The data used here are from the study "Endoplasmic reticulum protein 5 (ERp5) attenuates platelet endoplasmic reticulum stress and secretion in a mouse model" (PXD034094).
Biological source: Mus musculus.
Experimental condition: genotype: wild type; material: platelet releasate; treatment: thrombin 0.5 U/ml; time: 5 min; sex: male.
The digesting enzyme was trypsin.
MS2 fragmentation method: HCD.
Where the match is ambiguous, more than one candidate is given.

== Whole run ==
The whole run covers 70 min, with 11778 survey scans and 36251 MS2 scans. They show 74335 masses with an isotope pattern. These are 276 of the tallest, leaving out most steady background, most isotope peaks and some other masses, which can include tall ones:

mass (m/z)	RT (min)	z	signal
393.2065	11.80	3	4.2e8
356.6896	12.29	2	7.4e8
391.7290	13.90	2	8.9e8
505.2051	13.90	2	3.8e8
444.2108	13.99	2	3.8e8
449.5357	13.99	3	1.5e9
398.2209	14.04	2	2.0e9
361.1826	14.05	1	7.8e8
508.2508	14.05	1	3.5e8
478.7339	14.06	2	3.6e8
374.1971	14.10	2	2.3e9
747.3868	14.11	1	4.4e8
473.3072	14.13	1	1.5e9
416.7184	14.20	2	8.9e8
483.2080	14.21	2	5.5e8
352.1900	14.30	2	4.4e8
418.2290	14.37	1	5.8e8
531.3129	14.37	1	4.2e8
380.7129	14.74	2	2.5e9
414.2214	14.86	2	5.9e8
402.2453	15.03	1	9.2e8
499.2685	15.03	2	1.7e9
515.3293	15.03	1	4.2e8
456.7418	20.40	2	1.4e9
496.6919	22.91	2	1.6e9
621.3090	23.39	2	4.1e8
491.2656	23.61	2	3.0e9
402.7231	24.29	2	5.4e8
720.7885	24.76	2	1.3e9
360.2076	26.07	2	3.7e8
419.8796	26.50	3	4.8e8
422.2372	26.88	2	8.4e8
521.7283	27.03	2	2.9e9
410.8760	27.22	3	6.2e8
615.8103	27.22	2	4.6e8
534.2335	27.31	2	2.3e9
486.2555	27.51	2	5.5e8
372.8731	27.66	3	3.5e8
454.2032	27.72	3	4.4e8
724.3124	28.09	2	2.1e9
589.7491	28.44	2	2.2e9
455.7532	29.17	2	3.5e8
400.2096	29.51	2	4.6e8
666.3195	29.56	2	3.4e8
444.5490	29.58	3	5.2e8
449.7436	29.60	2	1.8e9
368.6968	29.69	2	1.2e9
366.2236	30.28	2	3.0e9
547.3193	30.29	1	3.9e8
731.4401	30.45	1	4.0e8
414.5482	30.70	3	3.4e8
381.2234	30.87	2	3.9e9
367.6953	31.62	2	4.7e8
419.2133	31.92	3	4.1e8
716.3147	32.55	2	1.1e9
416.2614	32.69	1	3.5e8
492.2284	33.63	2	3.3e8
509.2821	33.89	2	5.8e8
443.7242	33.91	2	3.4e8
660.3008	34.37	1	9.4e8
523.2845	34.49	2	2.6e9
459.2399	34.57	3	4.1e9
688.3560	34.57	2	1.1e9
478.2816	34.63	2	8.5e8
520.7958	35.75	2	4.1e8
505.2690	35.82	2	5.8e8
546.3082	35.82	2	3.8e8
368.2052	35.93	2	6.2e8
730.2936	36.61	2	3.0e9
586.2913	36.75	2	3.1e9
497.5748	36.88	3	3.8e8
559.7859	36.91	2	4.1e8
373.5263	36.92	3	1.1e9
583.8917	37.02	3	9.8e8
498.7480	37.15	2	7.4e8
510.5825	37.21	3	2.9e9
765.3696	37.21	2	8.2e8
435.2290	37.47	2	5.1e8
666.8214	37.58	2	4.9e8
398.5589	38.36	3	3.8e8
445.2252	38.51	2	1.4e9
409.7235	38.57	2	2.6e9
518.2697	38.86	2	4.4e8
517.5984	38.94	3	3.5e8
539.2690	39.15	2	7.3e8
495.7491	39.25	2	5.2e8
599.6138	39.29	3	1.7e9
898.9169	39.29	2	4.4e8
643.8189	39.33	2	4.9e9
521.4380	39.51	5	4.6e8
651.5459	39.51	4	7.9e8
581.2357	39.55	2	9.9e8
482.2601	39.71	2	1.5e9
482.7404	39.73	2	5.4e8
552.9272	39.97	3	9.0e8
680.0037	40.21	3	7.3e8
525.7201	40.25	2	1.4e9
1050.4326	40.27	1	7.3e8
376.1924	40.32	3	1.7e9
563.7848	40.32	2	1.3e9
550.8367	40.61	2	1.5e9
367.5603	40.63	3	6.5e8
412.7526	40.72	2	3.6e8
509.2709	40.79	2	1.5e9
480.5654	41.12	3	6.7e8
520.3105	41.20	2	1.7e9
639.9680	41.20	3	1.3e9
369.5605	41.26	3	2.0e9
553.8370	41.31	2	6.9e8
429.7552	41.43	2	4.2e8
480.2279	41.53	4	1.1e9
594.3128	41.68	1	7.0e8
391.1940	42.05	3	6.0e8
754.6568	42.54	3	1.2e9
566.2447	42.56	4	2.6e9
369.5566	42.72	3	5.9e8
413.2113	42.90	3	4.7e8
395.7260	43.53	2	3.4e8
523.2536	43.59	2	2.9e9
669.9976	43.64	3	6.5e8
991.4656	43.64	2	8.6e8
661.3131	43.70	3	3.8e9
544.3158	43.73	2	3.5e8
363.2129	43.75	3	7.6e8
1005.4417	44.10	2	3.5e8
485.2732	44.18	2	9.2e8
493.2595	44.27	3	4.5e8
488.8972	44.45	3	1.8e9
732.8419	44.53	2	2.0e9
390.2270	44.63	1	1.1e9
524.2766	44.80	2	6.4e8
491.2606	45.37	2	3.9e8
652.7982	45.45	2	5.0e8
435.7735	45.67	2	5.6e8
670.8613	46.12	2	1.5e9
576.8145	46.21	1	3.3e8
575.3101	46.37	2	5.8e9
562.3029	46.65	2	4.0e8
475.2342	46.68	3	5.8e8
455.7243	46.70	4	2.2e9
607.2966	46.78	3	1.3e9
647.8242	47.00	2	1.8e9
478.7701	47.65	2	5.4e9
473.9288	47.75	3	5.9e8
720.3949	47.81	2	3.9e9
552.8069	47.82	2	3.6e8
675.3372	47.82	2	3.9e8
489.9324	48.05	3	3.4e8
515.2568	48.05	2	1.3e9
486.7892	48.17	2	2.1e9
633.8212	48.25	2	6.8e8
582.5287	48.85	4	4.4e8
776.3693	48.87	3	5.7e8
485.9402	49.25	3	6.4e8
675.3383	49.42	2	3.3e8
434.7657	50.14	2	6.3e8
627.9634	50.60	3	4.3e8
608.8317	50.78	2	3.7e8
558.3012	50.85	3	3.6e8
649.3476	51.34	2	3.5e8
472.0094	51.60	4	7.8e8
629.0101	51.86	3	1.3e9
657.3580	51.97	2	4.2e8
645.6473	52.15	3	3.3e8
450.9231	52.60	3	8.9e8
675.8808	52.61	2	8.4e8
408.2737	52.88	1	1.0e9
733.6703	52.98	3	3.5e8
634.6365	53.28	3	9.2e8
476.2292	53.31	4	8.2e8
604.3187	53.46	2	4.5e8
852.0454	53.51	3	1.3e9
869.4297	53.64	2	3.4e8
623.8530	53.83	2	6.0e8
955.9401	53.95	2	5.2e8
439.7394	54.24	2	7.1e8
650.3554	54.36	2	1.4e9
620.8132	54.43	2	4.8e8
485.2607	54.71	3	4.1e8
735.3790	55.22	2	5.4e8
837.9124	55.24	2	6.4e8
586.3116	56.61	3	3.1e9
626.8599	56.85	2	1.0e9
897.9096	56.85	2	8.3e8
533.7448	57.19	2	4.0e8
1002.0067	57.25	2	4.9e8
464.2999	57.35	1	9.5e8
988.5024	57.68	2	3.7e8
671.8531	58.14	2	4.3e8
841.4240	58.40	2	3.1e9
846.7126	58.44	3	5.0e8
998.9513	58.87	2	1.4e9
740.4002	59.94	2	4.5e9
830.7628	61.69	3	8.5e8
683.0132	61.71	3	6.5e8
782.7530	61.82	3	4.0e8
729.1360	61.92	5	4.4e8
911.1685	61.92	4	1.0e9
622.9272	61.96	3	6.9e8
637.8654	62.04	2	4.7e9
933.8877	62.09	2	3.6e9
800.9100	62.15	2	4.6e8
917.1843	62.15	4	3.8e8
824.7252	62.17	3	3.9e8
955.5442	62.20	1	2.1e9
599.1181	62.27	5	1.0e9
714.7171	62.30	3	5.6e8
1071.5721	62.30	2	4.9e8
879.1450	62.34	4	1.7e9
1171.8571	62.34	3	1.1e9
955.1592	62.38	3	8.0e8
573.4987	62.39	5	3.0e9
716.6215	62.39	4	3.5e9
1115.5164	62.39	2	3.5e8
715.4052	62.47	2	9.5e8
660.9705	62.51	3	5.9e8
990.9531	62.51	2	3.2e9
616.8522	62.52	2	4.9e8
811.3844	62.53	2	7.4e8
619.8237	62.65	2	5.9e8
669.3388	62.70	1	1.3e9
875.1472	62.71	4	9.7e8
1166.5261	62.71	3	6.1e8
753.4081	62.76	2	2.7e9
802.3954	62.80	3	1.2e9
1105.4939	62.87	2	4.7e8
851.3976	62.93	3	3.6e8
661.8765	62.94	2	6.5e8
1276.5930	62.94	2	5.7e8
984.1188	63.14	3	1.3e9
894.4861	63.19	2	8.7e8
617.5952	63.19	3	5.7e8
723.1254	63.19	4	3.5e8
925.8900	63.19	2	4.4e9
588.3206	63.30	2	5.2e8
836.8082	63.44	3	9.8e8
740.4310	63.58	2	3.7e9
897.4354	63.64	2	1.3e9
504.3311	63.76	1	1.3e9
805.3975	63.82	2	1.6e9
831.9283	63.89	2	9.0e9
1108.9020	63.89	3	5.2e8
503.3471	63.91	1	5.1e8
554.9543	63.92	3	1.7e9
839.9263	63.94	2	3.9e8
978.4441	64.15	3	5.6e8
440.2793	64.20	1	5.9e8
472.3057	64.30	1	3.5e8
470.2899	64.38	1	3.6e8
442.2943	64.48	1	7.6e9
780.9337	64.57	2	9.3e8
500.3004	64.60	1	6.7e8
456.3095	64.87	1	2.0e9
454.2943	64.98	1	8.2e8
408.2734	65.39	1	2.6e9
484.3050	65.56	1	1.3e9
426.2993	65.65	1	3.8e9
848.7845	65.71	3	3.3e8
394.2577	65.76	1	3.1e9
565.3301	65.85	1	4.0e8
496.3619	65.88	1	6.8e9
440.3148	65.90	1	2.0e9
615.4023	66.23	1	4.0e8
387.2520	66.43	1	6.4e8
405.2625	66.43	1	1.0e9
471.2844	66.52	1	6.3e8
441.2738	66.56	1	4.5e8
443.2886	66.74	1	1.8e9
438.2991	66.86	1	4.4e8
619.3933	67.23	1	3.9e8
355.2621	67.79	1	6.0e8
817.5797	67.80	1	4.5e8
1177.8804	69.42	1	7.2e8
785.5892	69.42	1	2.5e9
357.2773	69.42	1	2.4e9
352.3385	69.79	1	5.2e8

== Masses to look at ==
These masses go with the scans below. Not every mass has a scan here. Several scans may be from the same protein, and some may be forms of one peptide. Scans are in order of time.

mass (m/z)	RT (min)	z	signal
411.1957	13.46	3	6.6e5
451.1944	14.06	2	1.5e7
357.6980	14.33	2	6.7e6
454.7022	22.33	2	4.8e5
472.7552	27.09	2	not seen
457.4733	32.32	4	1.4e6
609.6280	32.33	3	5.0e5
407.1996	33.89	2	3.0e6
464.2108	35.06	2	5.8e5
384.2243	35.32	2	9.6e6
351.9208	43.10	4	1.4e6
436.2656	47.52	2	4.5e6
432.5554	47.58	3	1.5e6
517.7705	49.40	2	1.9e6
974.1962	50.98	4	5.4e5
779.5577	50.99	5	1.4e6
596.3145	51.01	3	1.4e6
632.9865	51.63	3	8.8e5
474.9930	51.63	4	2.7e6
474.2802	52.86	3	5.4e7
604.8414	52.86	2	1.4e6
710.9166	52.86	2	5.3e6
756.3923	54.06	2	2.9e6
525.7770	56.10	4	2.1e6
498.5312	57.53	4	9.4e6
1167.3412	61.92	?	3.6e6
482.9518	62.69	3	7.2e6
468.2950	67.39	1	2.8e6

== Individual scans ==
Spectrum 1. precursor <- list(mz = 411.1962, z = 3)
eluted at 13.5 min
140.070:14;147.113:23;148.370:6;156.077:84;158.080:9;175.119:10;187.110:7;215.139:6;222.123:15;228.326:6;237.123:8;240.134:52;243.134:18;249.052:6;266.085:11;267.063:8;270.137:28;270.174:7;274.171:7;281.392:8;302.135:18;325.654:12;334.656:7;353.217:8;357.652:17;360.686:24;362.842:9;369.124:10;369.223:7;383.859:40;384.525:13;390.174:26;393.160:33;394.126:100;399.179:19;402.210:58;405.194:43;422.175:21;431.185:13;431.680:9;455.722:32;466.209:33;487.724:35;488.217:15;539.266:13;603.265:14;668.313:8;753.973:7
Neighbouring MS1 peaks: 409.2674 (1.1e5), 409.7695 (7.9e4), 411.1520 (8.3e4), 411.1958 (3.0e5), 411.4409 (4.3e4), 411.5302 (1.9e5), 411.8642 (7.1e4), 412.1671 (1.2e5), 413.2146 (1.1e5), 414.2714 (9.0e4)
Labelled peaks:
- 175.119: y1 +R
- 466.209: y4 +GSM(+15.99)
- 603.265: y5 +H
- 302.135: y5(2+)
- 431.185: y7(2+) +EE
- 487.724: y8(2+) +I
- 455.722: b8(2+)
- 402.210: y4-64
- 539.266: y5-64
- 270.137: y5-64(2+)
- 668.313: y6-64
- 357.652: y6-18(2+)
- 399.179: y7-64(2+)
- 422.175: y7-18(2+)
- 240.134: b2-18
- 353.217: b3-18
- 405.194: precursor-18(3+)
Matches:
- EKIEEHGSM(+15.99)R (85%)
From: Major urinary protein 20 (Mup20, Q5FW60) (or a close relative)

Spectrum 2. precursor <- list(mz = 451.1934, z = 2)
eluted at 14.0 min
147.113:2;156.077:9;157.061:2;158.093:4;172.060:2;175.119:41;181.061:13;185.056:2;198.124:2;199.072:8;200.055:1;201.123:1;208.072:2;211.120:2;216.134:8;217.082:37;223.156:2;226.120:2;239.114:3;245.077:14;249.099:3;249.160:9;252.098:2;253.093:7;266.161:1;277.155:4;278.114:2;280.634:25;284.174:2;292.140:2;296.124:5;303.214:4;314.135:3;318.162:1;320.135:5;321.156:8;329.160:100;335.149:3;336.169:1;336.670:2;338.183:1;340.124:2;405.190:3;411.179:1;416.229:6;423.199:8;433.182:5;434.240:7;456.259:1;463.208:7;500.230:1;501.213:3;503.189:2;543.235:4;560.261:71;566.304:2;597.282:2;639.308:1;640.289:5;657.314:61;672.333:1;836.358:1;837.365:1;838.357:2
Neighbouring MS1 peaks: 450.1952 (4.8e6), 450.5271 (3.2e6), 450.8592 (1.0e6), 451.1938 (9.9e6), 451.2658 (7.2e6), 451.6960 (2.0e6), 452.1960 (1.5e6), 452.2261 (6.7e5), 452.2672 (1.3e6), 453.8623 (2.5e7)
Labelled peaks:
- 175.119: y1 +R
- 335.149: y2 +C(+57.02)
- 463.208: y3 +Q
- 560.261: y4 +P
- 280.634: y4(2+)
- 657.314: y5 +P
- 329.160: y5(2+)
- 245.077: b2 +DE
- 158.093: y1-17
- 543.235: y4-17
- 640.289: y5-17
- 217.082: a2
- 314.135: a3
- 198.124: int PQ-28
- 226.120: int PQ
Matches:
- DEPPQC(+57.02)R (99%)
From: Platelet glycoprotein V (Gp5, Q9QZU3)

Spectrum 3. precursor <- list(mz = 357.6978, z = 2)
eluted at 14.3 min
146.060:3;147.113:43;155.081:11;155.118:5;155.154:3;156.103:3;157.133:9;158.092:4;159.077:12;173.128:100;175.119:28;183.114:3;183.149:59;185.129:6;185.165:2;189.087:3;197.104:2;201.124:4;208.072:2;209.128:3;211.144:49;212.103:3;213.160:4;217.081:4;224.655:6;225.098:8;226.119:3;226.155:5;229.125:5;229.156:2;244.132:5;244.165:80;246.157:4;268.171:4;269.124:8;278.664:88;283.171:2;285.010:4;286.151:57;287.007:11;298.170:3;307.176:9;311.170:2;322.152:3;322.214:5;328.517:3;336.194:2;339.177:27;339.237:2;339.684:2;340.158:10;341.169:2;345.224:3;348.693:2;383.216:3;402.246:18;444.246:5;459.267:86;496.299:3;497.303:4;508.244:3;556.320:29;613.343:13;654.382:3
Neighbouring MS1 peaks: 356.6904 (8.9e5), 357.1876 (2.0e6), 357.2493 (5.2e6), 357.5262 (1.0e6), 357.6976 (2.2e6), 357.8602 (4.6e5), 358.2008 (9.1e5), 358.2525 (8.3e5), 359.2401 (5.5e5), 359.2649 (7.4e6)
Labelled peaks:
- 175.119: y1 +R
- 246.157: y2 +A
- 345.224: y3 +V
- 402.246: y4 +G
- 459.267: y5 +G
- 556.320: y6 +P
- 278.664: y6(2+)
- 613.343: y7 +G
- 307.176: y7(2+)
- 159.077: b2 +TG
- 158.092: y1-17
- 348.693: precursor-18(2+)
- 212.103: int GPG
- 269.124: int GPGG
- 311.170: int PGGV
Matches:
- TGPGGVAR (99%)
From: Coagulation factor XII (F12, Q80YC5)

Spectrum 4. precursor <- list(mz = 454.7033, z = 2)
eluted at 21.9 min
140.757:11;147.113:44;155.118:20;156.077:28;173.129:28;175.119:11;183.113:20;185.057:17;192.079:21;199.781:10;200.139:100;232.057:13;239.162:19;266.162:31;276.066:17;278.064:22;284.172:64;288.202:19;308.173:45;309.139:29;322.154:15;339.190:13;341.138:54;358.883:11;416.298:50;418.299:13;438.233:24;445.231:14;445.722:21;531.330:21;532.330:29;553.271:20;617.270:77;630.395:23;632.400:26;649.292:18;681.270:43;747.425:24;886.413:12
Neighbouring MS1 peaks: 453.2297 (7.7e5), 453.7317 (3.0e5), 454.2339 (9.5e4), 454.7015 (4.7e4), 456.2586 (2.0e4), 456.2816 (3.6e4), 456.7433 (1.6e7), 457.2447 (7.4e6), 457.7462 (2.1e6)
Labelled peaks: none made
Matches: not identified

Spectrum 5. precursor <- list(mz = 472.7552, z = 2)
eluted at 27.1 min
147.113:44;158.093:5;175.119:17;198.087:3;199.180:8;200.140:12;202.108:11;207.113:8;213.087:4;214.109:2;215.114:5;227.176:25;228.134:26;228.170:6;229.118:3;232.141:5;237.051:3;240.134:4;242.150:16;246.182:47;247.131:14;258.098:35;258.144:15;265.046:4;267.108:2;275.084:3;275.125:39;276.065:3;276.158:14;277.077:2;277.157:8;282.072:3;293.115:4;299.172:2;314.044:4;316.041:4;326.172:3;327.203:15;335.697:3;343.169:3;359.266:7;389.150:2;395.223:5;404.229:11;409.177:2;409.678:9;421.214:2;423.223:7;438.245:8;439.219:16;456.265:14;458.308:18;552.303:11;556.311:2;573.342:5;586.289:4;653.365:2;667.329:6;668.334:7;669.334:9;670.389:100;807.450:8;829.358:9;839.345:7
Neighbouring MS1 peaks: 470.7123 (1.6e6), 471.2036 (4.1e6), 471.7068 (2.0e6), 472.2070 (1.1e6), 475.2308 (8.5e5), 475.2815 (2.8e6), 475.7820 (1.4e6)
Labelled peaks:
- 175.119: y1 +R
- 232.141: y2 +G
- 458.308: y4 +IL
- 573.342: y5 +D
- 670.389: y6 +P
- 335.697: y6(2+)
- 807.450: y7 +H
- 404.229: y7(2+)
- 275.125: b2 +HH
- 158.093: y1-17
- 215.114: y2-17
- 556.311: y5-17
- 653.365: y6-17
- 395.223: y7-18(2+)
- 247.131: a2
- 326.172: int PDI
Matches:
- HHPDILGR (99%)
From: Platelet glycoprotein V (Gp5, Q9QZU3)

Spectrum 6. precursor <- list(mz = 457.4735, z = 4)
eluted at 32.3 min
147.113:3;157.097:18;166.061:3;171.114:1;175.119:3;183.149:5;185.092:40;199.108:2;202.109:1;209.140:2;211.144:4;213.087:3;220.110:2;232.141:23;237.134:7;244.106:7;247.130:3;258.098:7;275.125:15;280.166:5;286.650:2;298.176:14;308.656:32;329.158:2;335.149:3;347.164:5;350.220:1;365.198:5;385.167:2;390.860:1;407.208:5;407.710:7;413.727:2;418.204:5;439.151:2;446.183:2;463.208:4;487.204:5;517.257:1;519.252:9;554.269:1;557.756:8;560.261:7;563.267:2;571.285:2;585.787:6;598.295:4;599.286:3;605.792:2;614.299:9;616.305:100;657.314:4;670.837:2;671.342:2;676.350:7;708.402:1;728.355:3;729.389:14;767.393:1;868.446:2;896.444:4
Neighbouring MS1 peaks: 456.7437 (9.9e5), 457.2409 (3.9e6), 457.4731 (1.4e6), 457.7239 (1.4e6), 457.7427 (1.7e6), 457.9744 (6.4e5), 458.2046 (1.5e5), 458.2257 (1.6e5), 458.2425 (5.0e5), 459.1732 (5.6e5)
Against scan 2, the neutral mass is about 925.49 Da heavier. Recurring here: that scan's y1, y2, y3, y4, y5 and y5(2+).
Labelled peaks:
- 175.119: y1 +R
- 335.149: y2 +C(+57.02)
- 463.208: y3 +Q
- 560.261: y4 +P
- 657.314: y5 +P
- 329.158: y5(2+)
- 557.756: y9(2+)
- 614.299: y10(2+) +L
- 670.837: y11(2+) +I
- 728.355: y12(2+) +D
- 275.125: b2 +HH
- 487.204: b4 +PD
- 244.106: b4(2+)
- 585.787: b10(2+)
- 390.860: b10(3+)
- 446.183: y3-17
- 385.167: y6-17(2+)
- 247.130: a2
- 671.342: y11(2+) M+1
Matches:
- HHPDILGRDEPPQC(+57.02)R (99%)
From: Platelet glycoprotein V (Gp5, Q9QZU3)

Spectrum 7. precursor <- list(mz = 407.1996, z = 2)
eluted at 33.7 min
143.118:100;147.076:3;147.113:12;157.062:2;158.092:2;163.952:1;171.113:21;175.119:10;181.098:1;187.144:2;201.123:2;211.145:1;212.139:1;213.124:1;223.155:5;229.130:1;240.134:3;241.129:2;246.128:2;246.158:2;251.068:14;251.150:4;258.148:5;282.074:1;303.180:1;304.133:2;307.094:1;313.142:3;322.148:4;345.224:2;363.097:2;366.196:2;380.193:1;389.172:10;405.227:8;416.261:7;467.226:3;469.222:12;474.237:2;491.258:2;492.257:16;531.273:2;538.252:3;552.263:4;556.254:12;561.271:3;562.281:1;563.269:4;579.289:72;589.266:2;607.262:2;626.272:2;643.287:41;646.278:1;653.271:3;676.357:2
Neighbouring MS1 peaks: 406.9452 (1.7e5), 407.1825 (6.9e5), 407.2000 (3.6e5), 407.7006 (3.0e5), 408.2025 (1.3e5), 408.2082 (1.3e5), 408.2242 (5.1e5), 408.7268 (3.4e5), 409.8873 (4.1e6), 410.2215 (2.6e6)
Labelled peaks:
- 175.119: y1 +R
- 469.222: y3 +FM(+15.99)
- 556.254: y4 +S
- 643.287: y5 +S
- 322.148: y5(2+)
- 171.113: b2 +GL
- 258.148: b3 +S
- 158.092: y1-17
- 405.227: y3-64
- 492.257: y4-64
- 579.289: y5-64
- 313.142: y5-18(2+)
- 240.134: b3-18
- 474.237: b5-18
- 143.118: a2
- 201.123: int LS
Matches:
- GLSSFM(+15.99)R (85%)
From: Coagulation factor XII (F12, Q80YC5)

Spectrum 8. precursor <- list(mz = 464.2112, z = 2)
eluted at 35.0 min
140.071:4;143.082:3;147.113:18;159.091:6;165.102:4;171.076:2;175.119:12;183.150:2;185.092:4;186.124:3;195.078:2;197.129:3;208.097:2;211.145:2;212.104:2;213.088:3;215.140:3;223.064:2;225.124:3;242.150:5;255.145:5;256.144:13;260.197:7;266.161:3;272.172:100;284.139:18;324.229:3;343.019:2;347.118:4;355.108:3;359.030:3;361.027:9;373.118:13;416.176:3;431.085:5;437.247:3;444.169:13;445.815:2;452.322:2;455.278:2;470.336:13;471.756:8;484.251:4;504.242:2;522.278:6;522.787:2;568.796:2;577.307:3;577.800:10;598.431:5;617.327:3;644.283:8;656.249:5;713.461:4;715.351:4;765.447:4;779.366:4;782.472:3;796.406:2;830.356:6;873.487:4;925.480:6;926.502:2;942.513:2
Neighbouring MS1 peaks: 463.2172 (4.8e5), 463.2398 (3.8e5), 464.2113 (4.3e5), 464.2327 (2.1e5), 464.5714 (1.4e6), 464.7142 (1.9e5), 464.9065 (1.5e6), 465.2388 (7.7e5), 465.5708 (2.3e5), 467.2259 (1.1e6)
Labelled peaks:
- 175.119: y1 +R
- 272.172: y2 +P
- 484.251: y4 +PD
- 644.283: y5 +C(+57.02)
- 830.356: y6 +W
- 284.139: b2 +PW
- 444.169: b3 +C(+57.02)
- 656.249: b5 +PD
- 255.145: y2-17
- 256.144: a2
- 416.176: a3
- 185.092: int PD-28
- 213.088: int PD
- 347.118: int WC(+57.02)
- 373.118: int C(+57.02)PD
- 159.091: imm. W
Matches:
- PWC(+57.02)PDPR (95%)
From: Platelet glycoprotein V (Gp5, Q9QZU3)

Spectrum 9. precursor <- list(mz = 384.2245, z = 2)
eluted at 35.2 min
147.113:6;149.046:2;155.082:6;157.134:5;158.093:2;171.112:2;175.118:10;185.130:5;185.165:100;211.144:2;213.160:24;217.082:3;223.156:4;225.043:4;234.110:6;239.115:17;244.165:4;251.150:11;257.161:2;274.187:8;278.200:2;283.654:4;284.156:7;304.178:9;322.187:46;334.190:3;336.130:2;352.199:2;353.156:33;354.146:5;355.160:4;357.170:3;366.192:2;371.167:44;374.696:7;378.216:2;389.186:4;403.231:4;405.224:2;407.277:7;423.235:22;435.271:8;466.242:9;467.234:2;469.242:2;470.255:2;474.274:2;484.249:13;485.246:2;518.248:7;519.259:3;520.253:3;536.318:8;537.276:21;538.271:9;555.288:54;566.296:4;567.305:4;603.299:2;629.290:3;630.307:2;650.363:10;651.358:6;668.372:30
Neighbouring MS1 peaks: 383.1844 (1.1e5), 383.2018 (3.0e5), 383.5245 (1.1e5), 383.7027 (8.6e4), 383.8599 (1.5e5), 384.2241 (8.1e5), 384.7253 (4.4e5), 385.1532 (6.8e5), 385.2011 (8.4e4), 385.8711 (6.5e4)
Labelled peaks:
- 234.110: y2 +TN
- 371.167: y3 +H
- 484.249: y4 +L
- 555.288: y5 +A
- 668.372: y6 +L
- 213.160: b2 +VL
- 217.082: y2-17
- 353.156: y3-18
- 466.242: y4-18
- 537.276: y5-18
- 650.363: y6-18
- 185.165: a2
- 157.134: int LA-28
- 185.130: int LA
- 223.156: int LH-28
- 239.115: int HT
- 251.150: int LH
- 322.187: int ALH
- 334.190: int LHT-18
- 352.199: int LHT
- 423.235: int ALHT
- 435.271: int LALH
Matches:
- VLALHTN (99%)
From: Platelet glycoprotein V (Gp5, Q9QZU3)

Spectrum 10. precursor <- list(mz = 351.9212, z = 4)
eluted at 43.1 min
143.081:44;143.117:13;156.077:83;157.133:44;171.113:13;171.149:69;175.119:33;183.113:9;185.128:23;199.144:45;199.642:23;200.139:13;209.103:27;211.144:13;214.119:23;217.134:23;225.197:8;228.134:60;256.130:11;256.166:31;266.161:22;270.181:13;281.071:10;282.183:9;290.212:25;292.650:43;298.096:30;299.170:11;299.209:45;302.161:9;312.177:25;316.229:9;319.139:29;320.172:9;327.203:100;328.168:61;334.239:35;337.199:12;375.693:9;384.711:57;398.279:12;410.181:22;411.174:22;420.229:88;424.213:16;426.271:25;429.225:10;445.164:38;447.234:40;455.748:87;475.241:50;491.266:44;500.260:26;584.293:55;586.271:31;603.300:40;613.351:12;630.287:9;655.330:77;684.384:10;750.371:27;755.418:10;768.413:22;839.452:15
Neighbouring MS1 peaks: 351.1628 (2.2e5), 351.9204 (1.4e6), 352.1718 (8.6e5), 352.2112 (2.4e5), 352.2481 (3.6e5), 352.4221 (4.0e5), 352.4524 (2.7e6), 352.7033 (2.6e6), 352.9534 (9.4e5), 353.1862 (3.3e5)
Labelled peaks:
- 175.119: y1 +R
- 312.177: y2 +H
- 475.241: y3 +Y
- 603.300: y4 +Q
- 750.371: y5 +F
- 375.693: y5(2+)
- 424.213: y6(2+) +P
- 586.271: y4-17
Matches:
- LC(+57.02)HFPFQYHR (90%)
From: Coagulation factor XII (F12, Q80YC5)
Likely interfering peptide: VVAGVAAALAHKYH, 4+, precursor 352.45. Ions: y1 156.077, b2 199.144, b3 270.181, y2 319.139, b4 327.203, b5 426.271, y3 447.234, y4 584.293, y5 655.330, y6 768.413, y7 839.452

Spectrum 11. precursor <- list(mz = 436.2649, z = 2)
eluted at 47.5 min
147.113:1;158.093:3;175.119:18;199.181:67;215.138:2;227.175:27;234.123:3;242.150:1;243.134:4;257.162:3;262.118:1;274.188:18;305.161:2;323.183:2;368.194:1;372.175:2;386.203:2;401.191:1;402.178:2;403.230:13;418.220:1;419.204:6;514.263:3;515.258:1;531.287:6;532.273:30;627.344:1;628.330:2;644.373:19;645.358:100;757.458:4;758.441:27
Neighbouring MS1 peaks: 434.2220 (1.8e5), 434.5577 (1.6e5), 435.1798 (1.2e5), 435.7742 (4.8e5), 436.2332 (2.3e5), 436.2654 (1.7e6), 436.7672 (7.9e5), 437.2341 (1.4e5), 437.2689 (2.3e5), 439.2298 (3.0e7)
Labelled peaks:
- 175.119: y1 +R
- 274.188: y2 +V
- 403.230: y3 +E
- 532.273: y4 +E
- 645.358: y5 +L
- 323.183: y5(2+)
- 758.441: y6 +I
- 227.175: b2 +II
- 158.093: y1-17
- 257.162: y2-17
- 386.203: y3-17
- 514.263: y4-18
- 627.344: y5-18
- 628.330: y5-17
- 199.181: a2
- 215.138: int LE-28
- 243.134: int LE
- 372.175: int LEE
Matches:
- IILEEVR (99%)
From: Phosphatidylinositol N-acetylglucosaminyltransferase subunit A (Piga, Q64323)

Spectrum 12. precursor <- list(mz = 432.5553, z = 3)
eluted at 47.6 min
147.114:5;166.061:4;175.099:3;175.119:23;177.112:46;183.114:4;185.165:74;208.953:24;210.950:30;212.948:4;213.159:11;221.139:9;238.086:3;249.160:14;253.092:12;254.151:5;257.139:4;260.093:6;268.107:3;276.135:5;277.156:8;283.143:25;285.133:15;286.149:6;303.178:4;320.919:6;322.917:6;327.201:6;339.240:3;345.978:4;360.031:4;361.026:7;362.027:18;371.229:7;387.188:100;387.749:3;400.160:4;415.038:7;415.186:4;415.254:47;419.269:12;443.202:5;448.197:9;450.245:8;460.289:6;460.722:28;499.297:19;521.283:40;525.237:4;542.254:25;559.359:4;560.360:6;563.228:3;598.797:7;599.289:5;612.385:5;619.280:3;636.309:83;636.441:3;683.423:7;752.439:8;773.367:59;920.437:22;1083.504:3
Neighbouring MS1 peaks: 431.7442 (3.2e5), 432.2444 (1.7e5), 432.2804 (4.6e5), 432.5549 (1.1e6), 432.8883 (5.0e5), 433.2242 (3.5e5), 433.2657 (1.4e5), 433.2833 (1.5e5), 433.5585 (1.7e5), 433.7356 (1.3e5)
Labelled peaks:
- 175.119: y1 +R
- 303.178: y2 +Q
- 450.245: y3 +F
- 521.283: y4 +A
- 636.309: y5 +D
- 773.367: y6 +H
- 387.188: y6(2+)
- 920.437: y7 +F
- 460.722: y7(2+)
- 1083.504: y8 +Y
- 542.254: y8(2+)
- 598.797: y9(2+) +I
- 213.159: b2 +VI
- 286.149: y2-17
- 619.280: y5-17
- 185.165: a2
- 249.160: int IY-28
- 253.092: int HD
- 257.139: int FH-28
- 276.135: int FQ
- 277.156: int IY
- 285.133: int FH
- 400.160: int FHD
- 448.197: int YFH
- 563.228: int YFHD
Matches:
- VIYFHDAFQR (99%)
From: Layilin (Layn, Q8C351)

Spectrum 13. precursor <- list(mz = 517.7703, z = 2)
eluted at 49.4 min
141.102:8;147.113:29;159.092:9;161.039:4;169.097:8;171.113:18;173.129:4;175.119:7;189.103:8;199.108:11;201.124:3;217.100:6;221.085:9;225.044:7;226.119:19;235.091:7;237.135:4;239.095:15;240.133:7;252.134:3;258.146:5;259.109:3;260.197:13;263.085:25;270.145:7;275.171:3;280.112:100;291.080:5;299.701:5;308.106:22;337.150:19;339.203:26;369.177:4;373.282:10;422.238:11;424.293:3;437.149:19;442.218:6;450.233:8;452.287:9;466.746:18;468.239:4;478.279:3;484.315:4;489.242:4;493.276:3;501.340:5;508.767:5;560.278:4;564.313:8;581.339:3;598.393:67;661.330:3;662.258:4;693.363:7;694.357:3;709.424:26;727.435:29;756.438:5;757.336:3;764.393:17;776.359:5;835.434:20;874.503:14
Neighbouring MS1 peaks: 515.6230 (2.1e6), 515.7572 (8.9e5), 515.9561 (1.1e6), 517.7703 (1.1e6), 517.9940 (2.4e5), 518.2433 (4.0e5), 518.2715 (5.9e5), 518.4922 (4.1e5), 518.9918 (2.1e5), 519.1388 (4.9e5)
Labelled peaks:
- 147.113: y1 +K
- 260.197: y2 +L
- 373.282: y3 +L
- 501.340: y4 +Q
- 598.393: y5 +P
- 299.701: y5(2+)
- 727.435: y6 +E
- 874.503: y7 +F
- 308.106: b2 +C(+57.02)F
- 437.149: b3 +E
- 662.258: b5 +PQ
- 484.315: y4-17
- 709.424: y6-18
- 757.336: b6-18
- 280.112: a2
- 508.767: precursor-18(2+)
- 226.119: int PQ
- 339.203: int PQL
- 452.287: int PQLL
Matches:
- C(+57.02)FEPQLLK (99%)
From: Coagulation factor XII (F12, Q80YC5)

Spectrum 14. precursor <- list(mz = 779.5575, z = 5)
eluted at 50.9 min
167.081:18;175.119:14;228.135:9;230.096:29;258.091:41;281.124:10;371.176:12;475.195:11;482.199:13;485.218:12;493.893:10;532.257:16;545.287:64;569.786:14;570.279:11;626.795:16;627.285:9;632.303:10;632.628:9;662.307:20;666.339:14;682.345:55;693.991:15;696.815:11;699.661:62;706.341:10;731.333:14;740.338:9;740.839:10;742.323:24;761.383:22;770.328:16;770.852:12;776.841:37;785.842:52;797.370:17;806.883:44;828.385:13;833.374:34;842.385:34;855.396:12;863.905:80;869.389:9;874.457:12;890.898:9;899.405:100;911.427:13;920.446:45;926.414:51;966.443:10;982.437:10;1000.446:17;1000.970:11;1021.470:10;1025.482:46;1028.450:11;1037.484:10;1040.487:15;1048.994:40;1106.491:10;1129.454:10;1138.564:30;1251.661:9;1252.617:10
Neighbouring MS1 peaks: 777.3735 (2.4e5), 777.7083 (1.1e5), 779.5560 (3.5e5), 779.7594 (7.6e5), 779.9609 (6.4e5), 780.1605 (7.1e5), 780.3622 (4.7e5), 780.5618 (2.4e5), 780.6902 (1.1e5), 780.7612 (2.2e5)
Labelled peaks:
- 175.119: y1 +R
- 545.287: y4 +PLC(+57.02)
- 682.345: y5 +H
- 797.370: y6 +D
- 926.414: y7 +E
- 1025.482: y8 +V
- 1138.564: y9 +L
- 569.786: y9(2+)
- 1251.661: y10 +L
- 706.341: y11(2+) +C(+57.02)
- 806.883: y14(2+) +GGS
- 863.905: y15(2+) +N
- 920.446: y16(2+) +L
- 1048.994: y18(2+) +PC(+57.02)
- 699.661: y18(3+)
- 482.199: b5
- 770.328: b7 +C(+57.02)K
- 966.443: b9 +PV
- 1037.484: b10 +A
- 626.795: b12(2+) +SQ
- 662.307: b13(2+) +A
- 742.323: b14(2+) +C(+57.02)
- 785.842: b15(2+) +S
- 842.385: b16(2+) +I
- 899.405: b17(2+) +N
- 855.396: y15-17(2+)
- 1040.487: y18-17(2+)
- 1106.491: b11-18
- 776.841: b15-18(2+)
- 833.374: b16-18(2+)
- 890.898: b17-17(2+)
- 228.135: int IN
- 230.096: int PC(+57.02)-28
- 258.091: int PC(+57.02)
- 371.176: int PC(+57.02)L
- 475.195: int C(+57.02)SIN
- 485.218: int INPC(+57.02)
Matches:
- GSEAHC(+57.02)KPVASQAC(+57.02)SINPC(+57.02)LNGGSC(+57.02)LLVEDHPLC(+57.02)R (99%)
From: Coagulation factor XII (F12, Q80YC5)

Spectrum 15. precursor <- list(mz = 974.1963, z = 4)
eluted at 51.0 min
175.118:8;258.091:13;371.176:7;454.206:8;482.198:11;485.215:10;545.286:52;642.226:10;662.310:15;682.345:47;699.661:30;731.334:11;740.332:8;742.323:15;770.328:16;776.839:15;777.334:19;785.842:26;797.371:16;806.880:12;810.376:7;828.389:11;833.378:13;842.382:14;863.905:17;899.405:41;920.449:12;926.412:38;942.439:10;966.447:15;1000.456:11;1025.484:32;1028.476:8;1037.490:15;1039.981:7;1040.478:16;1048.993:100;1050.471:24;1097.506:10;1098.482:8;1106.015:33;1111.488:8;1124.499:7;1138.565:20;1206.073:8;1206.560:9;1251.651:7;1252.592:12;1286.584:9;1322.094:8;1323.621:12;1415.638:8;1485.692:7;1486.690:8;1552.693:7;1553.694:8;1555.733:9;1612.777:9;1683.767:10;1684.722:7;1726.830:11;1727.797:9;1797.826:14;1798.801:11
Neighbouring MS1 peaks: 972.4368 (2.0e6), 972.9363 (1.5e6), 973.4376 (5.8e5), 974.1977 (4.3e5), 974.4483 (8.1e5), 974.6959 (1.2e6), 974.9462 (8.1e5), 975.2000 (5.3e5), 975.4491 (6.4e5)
Same neutral mass as scan 14, in a different charge state and at about the same time. The peaks in common include scan 14's y8, y9, y10, y14(2+), y15(2+), y16(2+), y18(2+) and y18(3+).
Labelled peaks:
- 175.118: y1 +R
- 545.286: y4 +PLC(+57.02)
- 682.345: y5 +H
- 797.371: y6 +D
- 926.412: y7 +E
- 1025.484: y8 +V
- 1138.565: y9 +L
- 1251.651: y10 +L
- 1555.733: y13 +GSC(+57.02)
- 1612.777: y14 +G
- 806.880: y14(2+)
- 1726.830: y15 +N
- 863.905: y15(2+)
- 920.449: y16(2+) +L
- 1000.456: y17(2+) +C(+57.02)
- 1048.993: y18(2+) +P
- 699.661: y18(3+)
- 1106.015: y19(2+) +N
- 1206.073: y21(2+) +SI
- 482.198: b5
- 642.226: b6 +C(+57.02)
- 770.328: b7 +K
- 966.447: b9 +PV
- 1037.490: b10 +A
- 1124.499: b11 +S
- 1252.592: b12 +Q
- 1323.621: b13 +A
- 662.310: b13(2+)
- 742.323: b14(2+) +C(+57.02)
- 785.842: b15(2+) +S
- 1683.767: b16 +I
- 842.382: b16(2+)
- 1797.826: b17 +N
- 899.405: b17(2+)
- 1039.981: y18-18(2+)
- 1040.478: y18-17(2+)
- 1097.506: y19-17(2+)
- 1553.694: y28-18(2+)
- 1552.693: b15-18
- 776.839: b15-18(2+)
- 777.334: b15-17(2+)
- 833.378: b16-18(2+)
- 454.206: a5
- 258.091: int PC(+57.02)
- 371.176: int PC(+57.02)L
- 485.215: int INPC(+57.02)
Matches:
- GSEAHC(+57.02)KPVASQAC(+57.02)SINPC(+57.02)LNGGSC(+57.02)LLVEDHPLC(+57.02)R (99%)
From: Coagulation factor XII (F12, Q80YC5)

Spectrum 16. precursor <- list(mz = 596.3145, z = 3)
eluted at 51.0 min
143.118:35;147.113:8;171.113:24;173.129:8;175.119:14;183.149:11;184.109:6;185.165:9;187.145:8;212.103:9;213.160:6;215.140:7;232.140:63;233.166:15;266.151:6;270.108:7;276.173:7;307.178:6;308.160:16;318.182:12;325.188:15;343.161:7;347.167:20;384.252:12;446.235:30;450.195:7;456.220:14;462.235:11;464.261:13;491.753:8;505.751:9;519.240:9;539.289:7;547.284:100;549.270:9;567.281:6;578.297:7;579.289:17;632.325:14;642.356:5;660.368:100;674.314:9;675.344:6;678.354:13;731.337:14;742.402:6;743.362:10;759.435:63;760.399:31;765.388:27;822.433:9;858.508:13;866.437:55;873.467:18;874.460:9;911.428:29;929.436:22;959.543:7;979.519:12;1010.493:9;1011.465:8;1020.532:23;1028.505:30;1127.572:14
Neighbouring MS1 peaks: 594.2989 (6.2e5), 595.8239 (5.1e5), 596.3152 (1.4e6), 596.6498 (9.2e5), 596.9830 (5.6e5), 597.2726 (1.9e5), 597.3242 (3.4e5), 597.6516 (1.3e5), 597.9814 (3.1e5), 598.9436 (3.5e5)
Labelled peaks:
- 175.119: y1 +R
- 232.140: y2 +G
- 347.167: y3 +D
- 446.235: y4 +V
- 547.284: y5 +T
- 660.368: y6 +L
- 759.435: y7 +V
- 858.508: y8 +V
- 276.173: b2 +FK
- 462.235: b4 +DA
- 674.314: b6 +PD
- 731.337: b7 +G
- 929.436: b9 +PT
- 1028.505: b10 +V
- 1127.572: b11 +V
- 642.356: y6-18
- 911.428: b9-18
- 456.220: b9-18(2+)
- 1010.493: b10-18
- 505.751: b10-18(2+)
- 185.165: int VL-28
- 187.145: int LT-28
- 213.160: int VL
- 215.140: int LT
- 270.108: int PDG
- 567.281: int PDGPTV
Matches:
- FKDAPDGPTVVLTVDGR (99%)
From: Coagulation factor XII (F12, Q80YC5)

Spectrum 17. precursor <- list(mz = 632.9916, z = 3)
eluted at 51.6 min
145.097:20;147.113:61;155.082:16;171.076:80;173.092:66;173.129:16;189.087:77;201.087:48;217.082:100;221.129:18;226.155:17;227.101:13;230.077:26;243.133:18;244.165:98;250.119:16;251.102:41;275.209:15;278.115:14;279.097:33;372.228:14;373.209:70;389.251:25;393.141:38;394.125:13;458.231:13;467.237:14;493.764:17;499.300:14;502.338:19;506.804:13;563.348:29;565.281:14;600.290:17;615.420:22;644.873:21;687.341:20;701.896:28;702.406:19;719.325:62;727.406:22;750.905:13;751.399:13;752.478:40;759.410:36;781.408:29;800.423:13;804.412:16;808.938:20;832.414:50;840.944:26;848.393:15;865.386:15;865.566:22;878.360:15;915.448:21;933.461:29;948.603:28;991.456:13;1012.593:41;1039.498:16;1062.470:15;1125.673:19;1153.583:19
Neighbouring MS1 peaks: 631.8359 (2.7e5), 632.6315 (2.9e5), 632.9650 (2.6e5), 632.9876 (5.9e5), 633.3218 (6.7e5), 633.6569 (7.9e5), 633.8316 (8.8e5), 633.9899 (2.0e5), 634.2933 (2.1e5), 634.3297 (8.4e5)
Labelled peaks:
- 147.113: y1 +K
- 275.209: y2 +K
- 389.251: y3 +N
- 502.338: y4 +I
- 615.420: y5 +L
- 752.478: y6 +H
- 865.566: y7 +I
- 1012.593: y8 +M(+15.99)
- 506.804: y8(2+)
- 1125.673: y9 +I
- 563.348: y9(2+)
- 644.873: y10(2+) +Y
- 701.896: y11(2+) +N
- 759.410: y12(2+) +D
- 840.944: y13(2+) +Y
- 217.082: b2 +TD
- 372.228: y3-17
- 948.603: y8-64
- 750.905: y12-17(2+)
- 808.938: y13-64(2+)
- 189.087: a2
- 393.141: int YDN
- 394.125: int DYD
Matches:
- TDYDNYIM(+15.99)IHLINKK (99%)
From: Major urinary protein 20 (Mup20, Q5FW60) (or a close relative)

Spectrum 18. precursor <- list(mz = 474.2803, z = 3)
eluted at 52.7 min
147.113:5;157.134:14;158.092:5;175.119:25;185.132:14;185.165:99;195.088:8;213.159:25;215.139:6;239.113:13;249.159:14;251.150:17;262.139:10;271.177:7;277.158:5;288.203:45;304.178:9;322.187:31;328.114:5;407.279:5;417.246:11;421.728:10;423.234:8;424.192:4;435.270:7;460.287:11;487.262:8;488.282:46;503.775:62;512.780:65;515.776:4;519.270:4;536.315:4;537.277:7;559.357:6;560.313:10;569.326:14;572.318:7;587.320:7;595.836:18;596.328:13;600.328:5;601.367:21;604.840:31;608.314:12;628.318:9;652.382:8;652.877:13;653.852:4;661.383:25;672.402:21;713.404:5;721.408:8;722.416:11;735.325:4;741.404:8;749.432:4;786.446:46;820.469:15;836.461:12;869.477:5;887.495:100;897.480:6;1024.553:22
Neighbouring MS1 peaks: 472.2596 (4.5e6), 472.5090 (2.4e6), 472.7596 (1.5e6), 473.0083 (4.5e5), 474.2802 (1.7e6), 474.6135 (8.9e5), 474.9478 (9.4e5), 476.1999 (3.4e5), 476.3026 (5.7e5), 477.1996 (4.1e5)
Compared with scan 9, this peptide measures about 653.38 Da heavier. The peaks in common include scan 9's b2. Shifted by that mass: that scan's y2 to 887.495 (y8 here), y3 to 1024.553 (y9 here).
Labelled peaks:
- 175.119: y1 +R
- 288.203: y2 +L
- 417.246: y3 +E
- 488.282: y4 +A
- 601.367: y5 +L
- 672.402: y6 +A
- 786.446: y7 +N
- 887.495: y8 +T
- 1024.553: y9 +H
- 512.780: y9(2+)
- 569.326: y10(2+) +L
- 604.840: y11(2+) +A
- 661.383: y12(2+) +L
- 213.159: b2 +VL
- 749.432: b7
- 820.469: b8 +A
- 158.092: y1-17
- 271.177: y2-17
- 869.477: y8-18
- 503.775: y9-18(2+)
- 560.313: y10-18(2+)
- 595.836: y11-18(2+)
- 596.328: y11-17(2+)
- 652.382: y12-18(2+)
- 185.165: a2
- 239.113: int HT
- 251.150: int LH
- 322.187: int ALH
- 423.234: int ALHT
- 424.192: int HTNA
- 435.270: int LALH
Matches:
- VLALHTNALAELR (99%)
From: Platelet glycoprotein V (Gp5, Q9QZU3)

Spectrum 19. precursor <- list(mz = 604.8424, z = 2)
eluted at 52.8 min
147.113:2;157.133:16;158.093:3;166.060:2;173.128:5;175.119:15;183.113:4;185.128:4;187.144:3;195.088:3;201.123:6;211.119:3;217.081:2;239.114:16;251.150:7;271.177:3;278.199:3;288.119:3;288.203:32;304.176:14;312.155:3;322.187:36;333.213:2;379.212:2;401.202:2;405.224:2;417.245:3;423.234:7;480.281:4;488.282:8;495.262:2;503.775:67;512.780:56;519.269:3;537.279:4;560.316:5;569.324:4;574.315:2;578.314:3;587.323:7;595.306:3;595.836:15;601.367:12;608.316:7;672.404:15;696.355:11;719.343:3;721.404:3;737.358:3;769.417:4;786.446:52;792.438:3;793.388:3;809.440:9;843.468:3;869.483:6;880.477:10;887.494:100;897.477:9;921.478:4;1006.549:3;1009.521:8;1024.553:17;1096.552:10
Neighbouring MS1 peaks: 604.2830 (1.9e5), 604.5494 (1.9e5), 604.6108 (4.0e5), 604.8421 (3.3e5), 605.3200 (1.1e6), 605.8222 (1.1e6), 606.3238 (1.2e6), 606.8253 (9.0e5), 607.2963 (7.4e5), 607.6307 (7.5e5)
Against scan 18, the neutral mass is about 212.15 Da lighter. The two peak together, so the shorter may have broken off the longer in the ion source. Recurring here: that scan's y4, y5, y6, y7, y8, y9, y9(2+) and y10(2+). Moved by the same mass: that scan's b7 to 537.279 (b5 here), b8 to 608.316 (b6 here).
Labelled peaks:
- 175.119: y1 +R
- 288.203: y2 +L
- 417.245: y3 +E
- 488.282: y4 +A
- 601.367: y5 +L
- 672.404: y6 +A
- 786.446: y7 +N
- 887.494: y8 +T
- 1024.553: y9 +H
- 512.780: y9(2+)
- 569.324: y10(2+) +L
- 185.128: b2 +AL
- 322.187: b3 +H
- 423.234: b4 +T
- 537.279: b5 +N
- 608.316: b6 +A
- 721.404: b7 +L
- 792.438: b8 +A
- 921.478: b9 +E
- 158.093: y1-17
- 271.177: y2-17
- 769.417: y7-17
- 869.483: y8-18
- 1006.549: y9-18
- 503.775: y9-18(2+)
- 560.316: y10-18(2+)
- 304.176: b3-18
- 405.224: b4-18
- 519.269: b5-18
- 157.133: a2
- 595.836: precursor-18(2+)
- 211.119: int HT-28
- 239.114: int HT
- 251.150: int LH
Matches:
- ALHTNALAELR (99%)
From: Platelet glycoprotein V (Gp5, Q9QZU3)

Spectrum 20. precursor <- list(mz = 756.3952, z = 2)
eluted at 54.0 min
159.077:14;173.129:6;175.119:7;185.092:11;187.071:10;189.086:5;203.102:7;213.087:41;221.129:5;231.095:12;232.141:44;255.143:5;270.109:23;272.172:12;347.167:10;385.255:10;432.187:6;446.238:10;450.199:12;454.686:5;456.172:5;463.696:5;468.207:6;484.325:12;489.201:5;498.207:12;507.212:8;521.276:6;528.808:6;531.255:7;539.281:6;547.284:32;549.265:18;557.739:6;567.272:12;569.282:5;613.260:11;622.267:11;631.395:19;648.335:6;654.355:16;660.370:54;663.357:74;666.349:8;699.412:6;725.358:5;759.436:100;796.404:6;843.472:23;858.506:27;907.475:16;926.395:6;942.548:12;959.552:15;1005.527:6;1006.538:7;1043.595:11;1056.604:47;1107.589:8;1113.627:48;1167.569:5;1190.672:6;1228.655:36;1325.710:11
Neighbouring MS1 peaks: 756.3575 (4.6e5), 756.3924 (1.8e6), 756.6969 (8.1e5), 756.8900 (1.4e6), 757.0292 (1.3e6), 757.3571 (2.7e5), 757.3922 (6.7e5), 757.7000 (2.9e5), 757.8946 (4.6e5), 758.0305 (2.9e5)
Compared with scan 16, the neutral mass is about 275.15 Da lighter. Shared peaks include that scan's y1, y2, y3, y4, y5, y6, y7 and y8.
Labelled peaks:
- 175.119: y1 +R
- 232.141: y2 +G
- 347.167: y3 +D
- 446.238: y4 +V
- 547.284: y5 +T
- 660.370: y6 +L
- 759.436: y7 +V
- 858.506: y8 +V
- 959.552: y9 +T
- 1056.604: y10 +P
- 528.808: y10(2+)
- 1113.627: y11 +G
- 1228.655: y12 +D
- 1325.710: y13 +P
- 663.357: y13(2+)
- 187.071: b2 +DA
- 456.172: b5 +PDG
- 654.355: y13-18(2+)
- 159.077: a2
- 185.092: int PD-28
- 213.087: int PD
- 270.109: int PDG
- 468.207: int PDGPT
Matches:
- DAPDGPTVVLTVDGR (90%)
From: Coagulation factor XII (F12, Q80YC5)
Likely interfering peptide: ESGEKEEHSFTVM(+15.99)EFVLPR, 3+, precursor 756.36. Ions: y2 272.172, y3 385.255, y4 484.325, y5 631.395, y7 907.475, y8 1006.538, y9 1107.589

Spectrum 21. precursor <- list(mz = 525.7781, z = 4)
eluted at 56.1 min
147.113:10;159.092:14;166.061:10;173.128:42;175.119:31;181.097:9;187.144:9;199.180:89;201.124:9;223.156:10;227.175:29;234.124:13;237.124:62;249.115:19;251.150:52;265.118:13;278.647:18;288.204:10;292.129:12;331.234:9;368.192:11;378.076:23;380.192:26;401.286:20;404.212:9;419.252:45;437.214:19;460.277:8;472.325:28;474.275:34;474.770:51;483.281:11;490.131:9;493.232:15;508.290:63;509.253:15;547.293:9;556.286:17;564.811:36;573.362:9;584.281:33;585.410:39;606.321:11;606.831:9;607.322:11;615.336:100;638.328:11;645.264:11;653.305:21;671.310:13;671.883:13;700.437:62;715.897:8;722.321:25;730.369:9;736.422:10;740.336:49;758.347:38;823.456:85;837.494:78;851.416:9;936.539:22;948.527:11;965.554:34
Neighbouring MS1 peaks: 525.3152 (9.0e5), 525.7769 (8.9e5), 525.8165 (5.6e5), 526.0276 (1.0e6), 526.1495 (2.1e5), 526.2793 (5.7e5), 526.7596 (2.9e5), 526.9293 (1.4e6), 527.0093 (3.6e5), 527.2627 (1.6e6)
Labelled peaks:
- 175.119: y1 +R
- 288.204: y2 +L
- 401.286: y3 +L
- 472.325: y4 +A
- 585.410: y5 +L
- 700.437: y6 +D
- 837.494: y7 +H
- 419.252: y7(2+)
- 965.554: y8 +Q
- 483.281: y8(2+)
- 564.811: y9(2+) +Y
- 615.336: y10(2+) +T
- 671.883: y11(2+) +I
- 251.150: b2 +LH
- 380.192: b3 +E
- 437.214: b4 +G
- 584.281: b5 +F
- 671.310: b6 +S
- 758.347: b7 +S
- 948.527: y8-17
- 474.275: y8-18(2+)
- 474.770: y8-17(2+)
- 653.305: b6-18
- 740.336: b7-18
- 223.156: a2
- 556.286: a5
- 173.128: int SI-28
- 199.180: int LL-28
- 201.124: int SI
- 227.175: int LL
- 237.124: int TY-28
- 265.118: int TY
- 292.129: int YQ
Matches:
- LHEGFSSITYQHDLALLR (99%)
From: Coagulation factor XII (F12, Q80YC5)

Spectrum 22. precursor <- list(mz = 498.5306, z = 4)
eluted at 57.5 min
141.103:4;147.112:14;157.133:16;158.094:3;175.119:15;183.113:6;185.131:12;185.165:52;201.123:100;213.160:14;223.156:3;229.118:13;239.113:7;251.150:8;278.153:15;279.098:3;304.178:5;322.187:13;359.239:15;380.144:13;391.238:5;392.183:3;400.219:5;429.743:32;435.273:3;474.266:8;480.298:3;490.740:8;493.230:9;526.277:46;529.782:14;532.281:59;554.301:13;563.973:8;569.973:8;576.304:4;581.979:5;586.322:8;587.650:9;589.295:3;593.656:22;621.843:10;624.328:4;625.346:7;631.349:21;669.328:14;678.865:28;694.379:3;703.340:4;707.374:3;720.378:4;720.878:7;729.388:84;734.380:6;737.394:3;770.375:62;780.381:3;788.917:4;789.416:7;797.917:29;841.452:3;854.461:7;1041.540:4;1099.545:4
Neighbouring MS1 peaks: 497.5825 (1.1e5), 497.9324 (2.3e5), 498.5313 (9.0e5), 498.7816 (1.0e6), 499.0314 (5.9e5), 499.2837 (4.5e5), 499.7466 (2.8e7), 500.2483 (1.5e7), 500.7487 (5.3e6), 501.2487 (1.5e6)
Against scan 18, this peptide measures about 570.27 Da heavier. The peaks in common include that scan's b2 and y1. Moved by the same mass, divided by the ion's charge: that scan's y9(2+) to 797.917 (y14(2+) here), y10(2+) to 854.461 (y15(2+) here).
Labelled peaks:
- 175.119: y1 +R
- 359.239: y3 +AL
- 474.266: y4 +D
- 589.295: y5 +D
- 429.743: y7(2+) +LR
- 529.782: y9(2+) +AE
- 586.322: y10(2+) +L
- 621.843: y11(2+) +A
- 678.865: y12(2+) +N
- 729.388: y13(2+) +T
- 797.917: y14(2+) +H
- 532.281: y14(3+)
- 854.461: y15(2+) +L
- 569.973: y15(3+)
- 593.656: y16(3+) +A
- 631.349: y17(3+) +L
- 213.160: b2 +VL
- 158.094: y1-17
- 841.452: y7-17
- 1041.540: y9-17
- 720.378: y13-18(2+)
- 720.878: y13-17(2+)
- 788.917: y14-18(2+)
- 185.165: a2
- 223.156: int LH-28
- 239.113: int HT
- 251.150: int LH
- 322.187: int ALH
- 400.219: int TNAL
- 435.273: int LALH
Matches:
- VLALHTNALAELRDDALR (99%)
From: Platelet glycoprotein V (Gp5, Q9QZU3)

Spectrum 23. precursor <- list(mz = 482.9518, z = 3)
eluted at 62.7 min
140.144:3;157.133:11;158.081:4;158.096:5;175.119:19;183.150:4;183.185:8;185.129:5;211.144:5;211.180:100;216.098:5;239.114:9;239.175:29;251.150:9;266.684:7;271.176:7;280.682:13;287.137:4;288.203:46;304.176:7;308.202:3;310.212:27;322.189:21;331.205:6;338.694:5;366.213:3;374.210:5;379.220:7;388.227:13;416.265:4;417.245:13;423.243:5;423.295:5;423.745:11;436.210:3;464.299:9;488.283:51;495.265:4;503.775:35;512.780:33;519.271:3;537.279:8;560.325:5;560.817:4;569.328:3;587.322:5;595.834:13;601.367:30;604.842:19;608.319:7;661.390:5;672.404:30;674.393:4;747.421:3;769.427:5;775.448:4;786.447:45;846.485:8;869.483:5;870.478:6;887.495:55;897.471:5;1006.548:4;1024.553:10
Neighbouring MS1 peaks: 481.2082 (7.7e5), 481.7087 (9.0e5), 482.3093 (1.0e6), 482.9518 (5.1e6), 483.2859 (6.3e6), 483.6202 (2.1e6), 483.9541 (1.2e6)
Compared with scan 18, the neutral mass is about 26.01 Da heavier. Recurring here: that scan's y5, y6, y7, y8, y9, y9(2+), y10(2+) and y11(2+). Moved by the same mass: that scan's b2 to 239.175, b7 to 775.448, b8 to 846.485.
Labelled peaks:
- 175.119: y1 +R
- 288.203: y2 +L
- 417.245: y3 +E
- 488.283: y4 +A
- 601.367: y5 +L
- 672.404: y6 +A
- 786.447: y7 +N
- 887.495: y8 +T
- 1024.553: y9 +H
- 512.780: y9(2+)
- 569.328: y10(2+) +L
- 604.842: y11(2+) +A
- 239.175: b2 +(+26.02)-VL
- 310.212: b3 +A
- 423.295: b4 +L
- 280.682: b5(2+) +H
- 331.205: b6(2+) +T
- 775.448: b7 +N
- 388.227: b7(2+)
- 846.485: b8 +A
- 423.745: b8(2+)
- 271.176: y2-17
- 769.427: y7-17
- 869.483: y8-18
- 1006.548: y9-18
- 503.775: y9-18(2+)
- 595.834: y11-18(2+)
- 379.220: b7-18(2+)
- 211.180: a2
- 157.133: int LA-28
- 185.129: int LA
- 216.098: int TN
- 239.114: int HT
- 251.150: int LH
- 287.137: int TNA
- 322.189: int ALH
Matches:
- (+26.02)-VLALHTNALAELR (85%)
From: Platelet glycoprotein V (Gp5, Q9QZU3)

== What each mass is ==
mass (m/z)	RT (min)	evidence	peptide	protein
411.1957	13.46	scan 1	EKIEEHGSM(+15.99)R	Mup20 (or a close relative)
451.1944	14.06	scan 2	DEPPQC(+57.02)R	Gp5
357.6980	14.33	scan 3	TGPGGVAR	F12
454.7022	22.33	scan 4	not assigned	-
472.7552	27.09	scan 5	HHPDILGR	Gp5
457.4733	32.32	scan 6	HHPDILGRDEPPQC(+57.02)R	Gp5
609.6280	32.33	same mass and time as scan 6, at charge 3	HHPDILGRDEPPQC(+57.02)R	Gp5
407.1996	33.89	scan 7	GLSSFM(+15.99)R	F12
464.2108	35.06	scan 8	PWC(+57.02)PDPR	Gp5
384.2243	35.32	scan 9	VLALHTN	Gp5
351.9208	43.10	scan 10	LC(+57.02)HFPFQYHR	F12
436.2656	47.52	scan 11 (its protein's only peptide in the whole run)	IILEEVR	Piga (rests on one peptide)
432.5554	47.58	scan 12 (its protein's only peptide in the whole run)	VIYFHDAFQR	Layn (rests on one peptide)
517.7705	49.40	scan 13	C(+57.02)FEPQLLK	F12
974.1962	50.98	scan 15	GSEAHC(+57.02)KPVASQAC(+57.02)SINPC(+57.02)LNGGSC(+57.02)LLVEDHPLC(+57.02)R	F12
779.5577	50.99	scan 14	GSEAHC(+57.02)KPVASQAC(+57.02)SINPC(+57.02)LNGGSC(+57.02)LLVEDHPLC(+57.02)R	F12
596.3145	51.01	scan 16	FKDAPDGPTVVLTVDGR	F12
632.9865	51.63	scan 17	TDYDNYIM(+15.99)IHLINKK	Mup20 (or a close relative)
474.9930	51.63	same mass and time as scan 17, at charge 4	TDYDNYIM(+15.99)IHLINKK	Mup20 (or a close relative)
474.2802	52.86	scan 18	VLALHTNALAELR	Gp5
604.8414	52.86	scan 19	ALHTNALAELR	Gp5
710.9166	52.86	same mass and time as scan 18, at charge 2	VLALHTNALAELR	Gp5
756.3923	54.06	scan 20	DAPDGPTVVLTVDGR	F12
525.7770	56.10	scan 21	LHEGFSSITYQHDLALLR	F12
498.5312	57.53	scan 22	VLALHTNALAELRDDALR	Gp5
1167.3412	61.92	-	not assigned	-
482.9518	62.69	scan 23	(+26.02)-VLALHTNALAELR	Gp5
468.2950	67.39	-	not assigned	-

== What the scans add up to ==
- Scans 1 and 17: 2 peptides of Major urinary protein 20 (Mup20, Q5FW60). These scans cover residues 49-58 and 114-128 of its 181 residues. Each could also come from a close relative.
- Scans 2, 5, 6, 8, 9, 18, 19, 22 and 23: 8 peptides of Platelet glycoprotein V (Gp5, Q9QZU3). These scans cover residues 343-360, 438-452 and 470-476 of its 567 residues.
- Scans 3, 7, 10, 13, 14, 15, 16, 20 and 21: 8 peptides of Coagulation factor XII (F12, Q80YC5). These scans cover residues 29-55, 135-142, 153-160, 165-199, 348-354 and 431-448 of its 597 residues.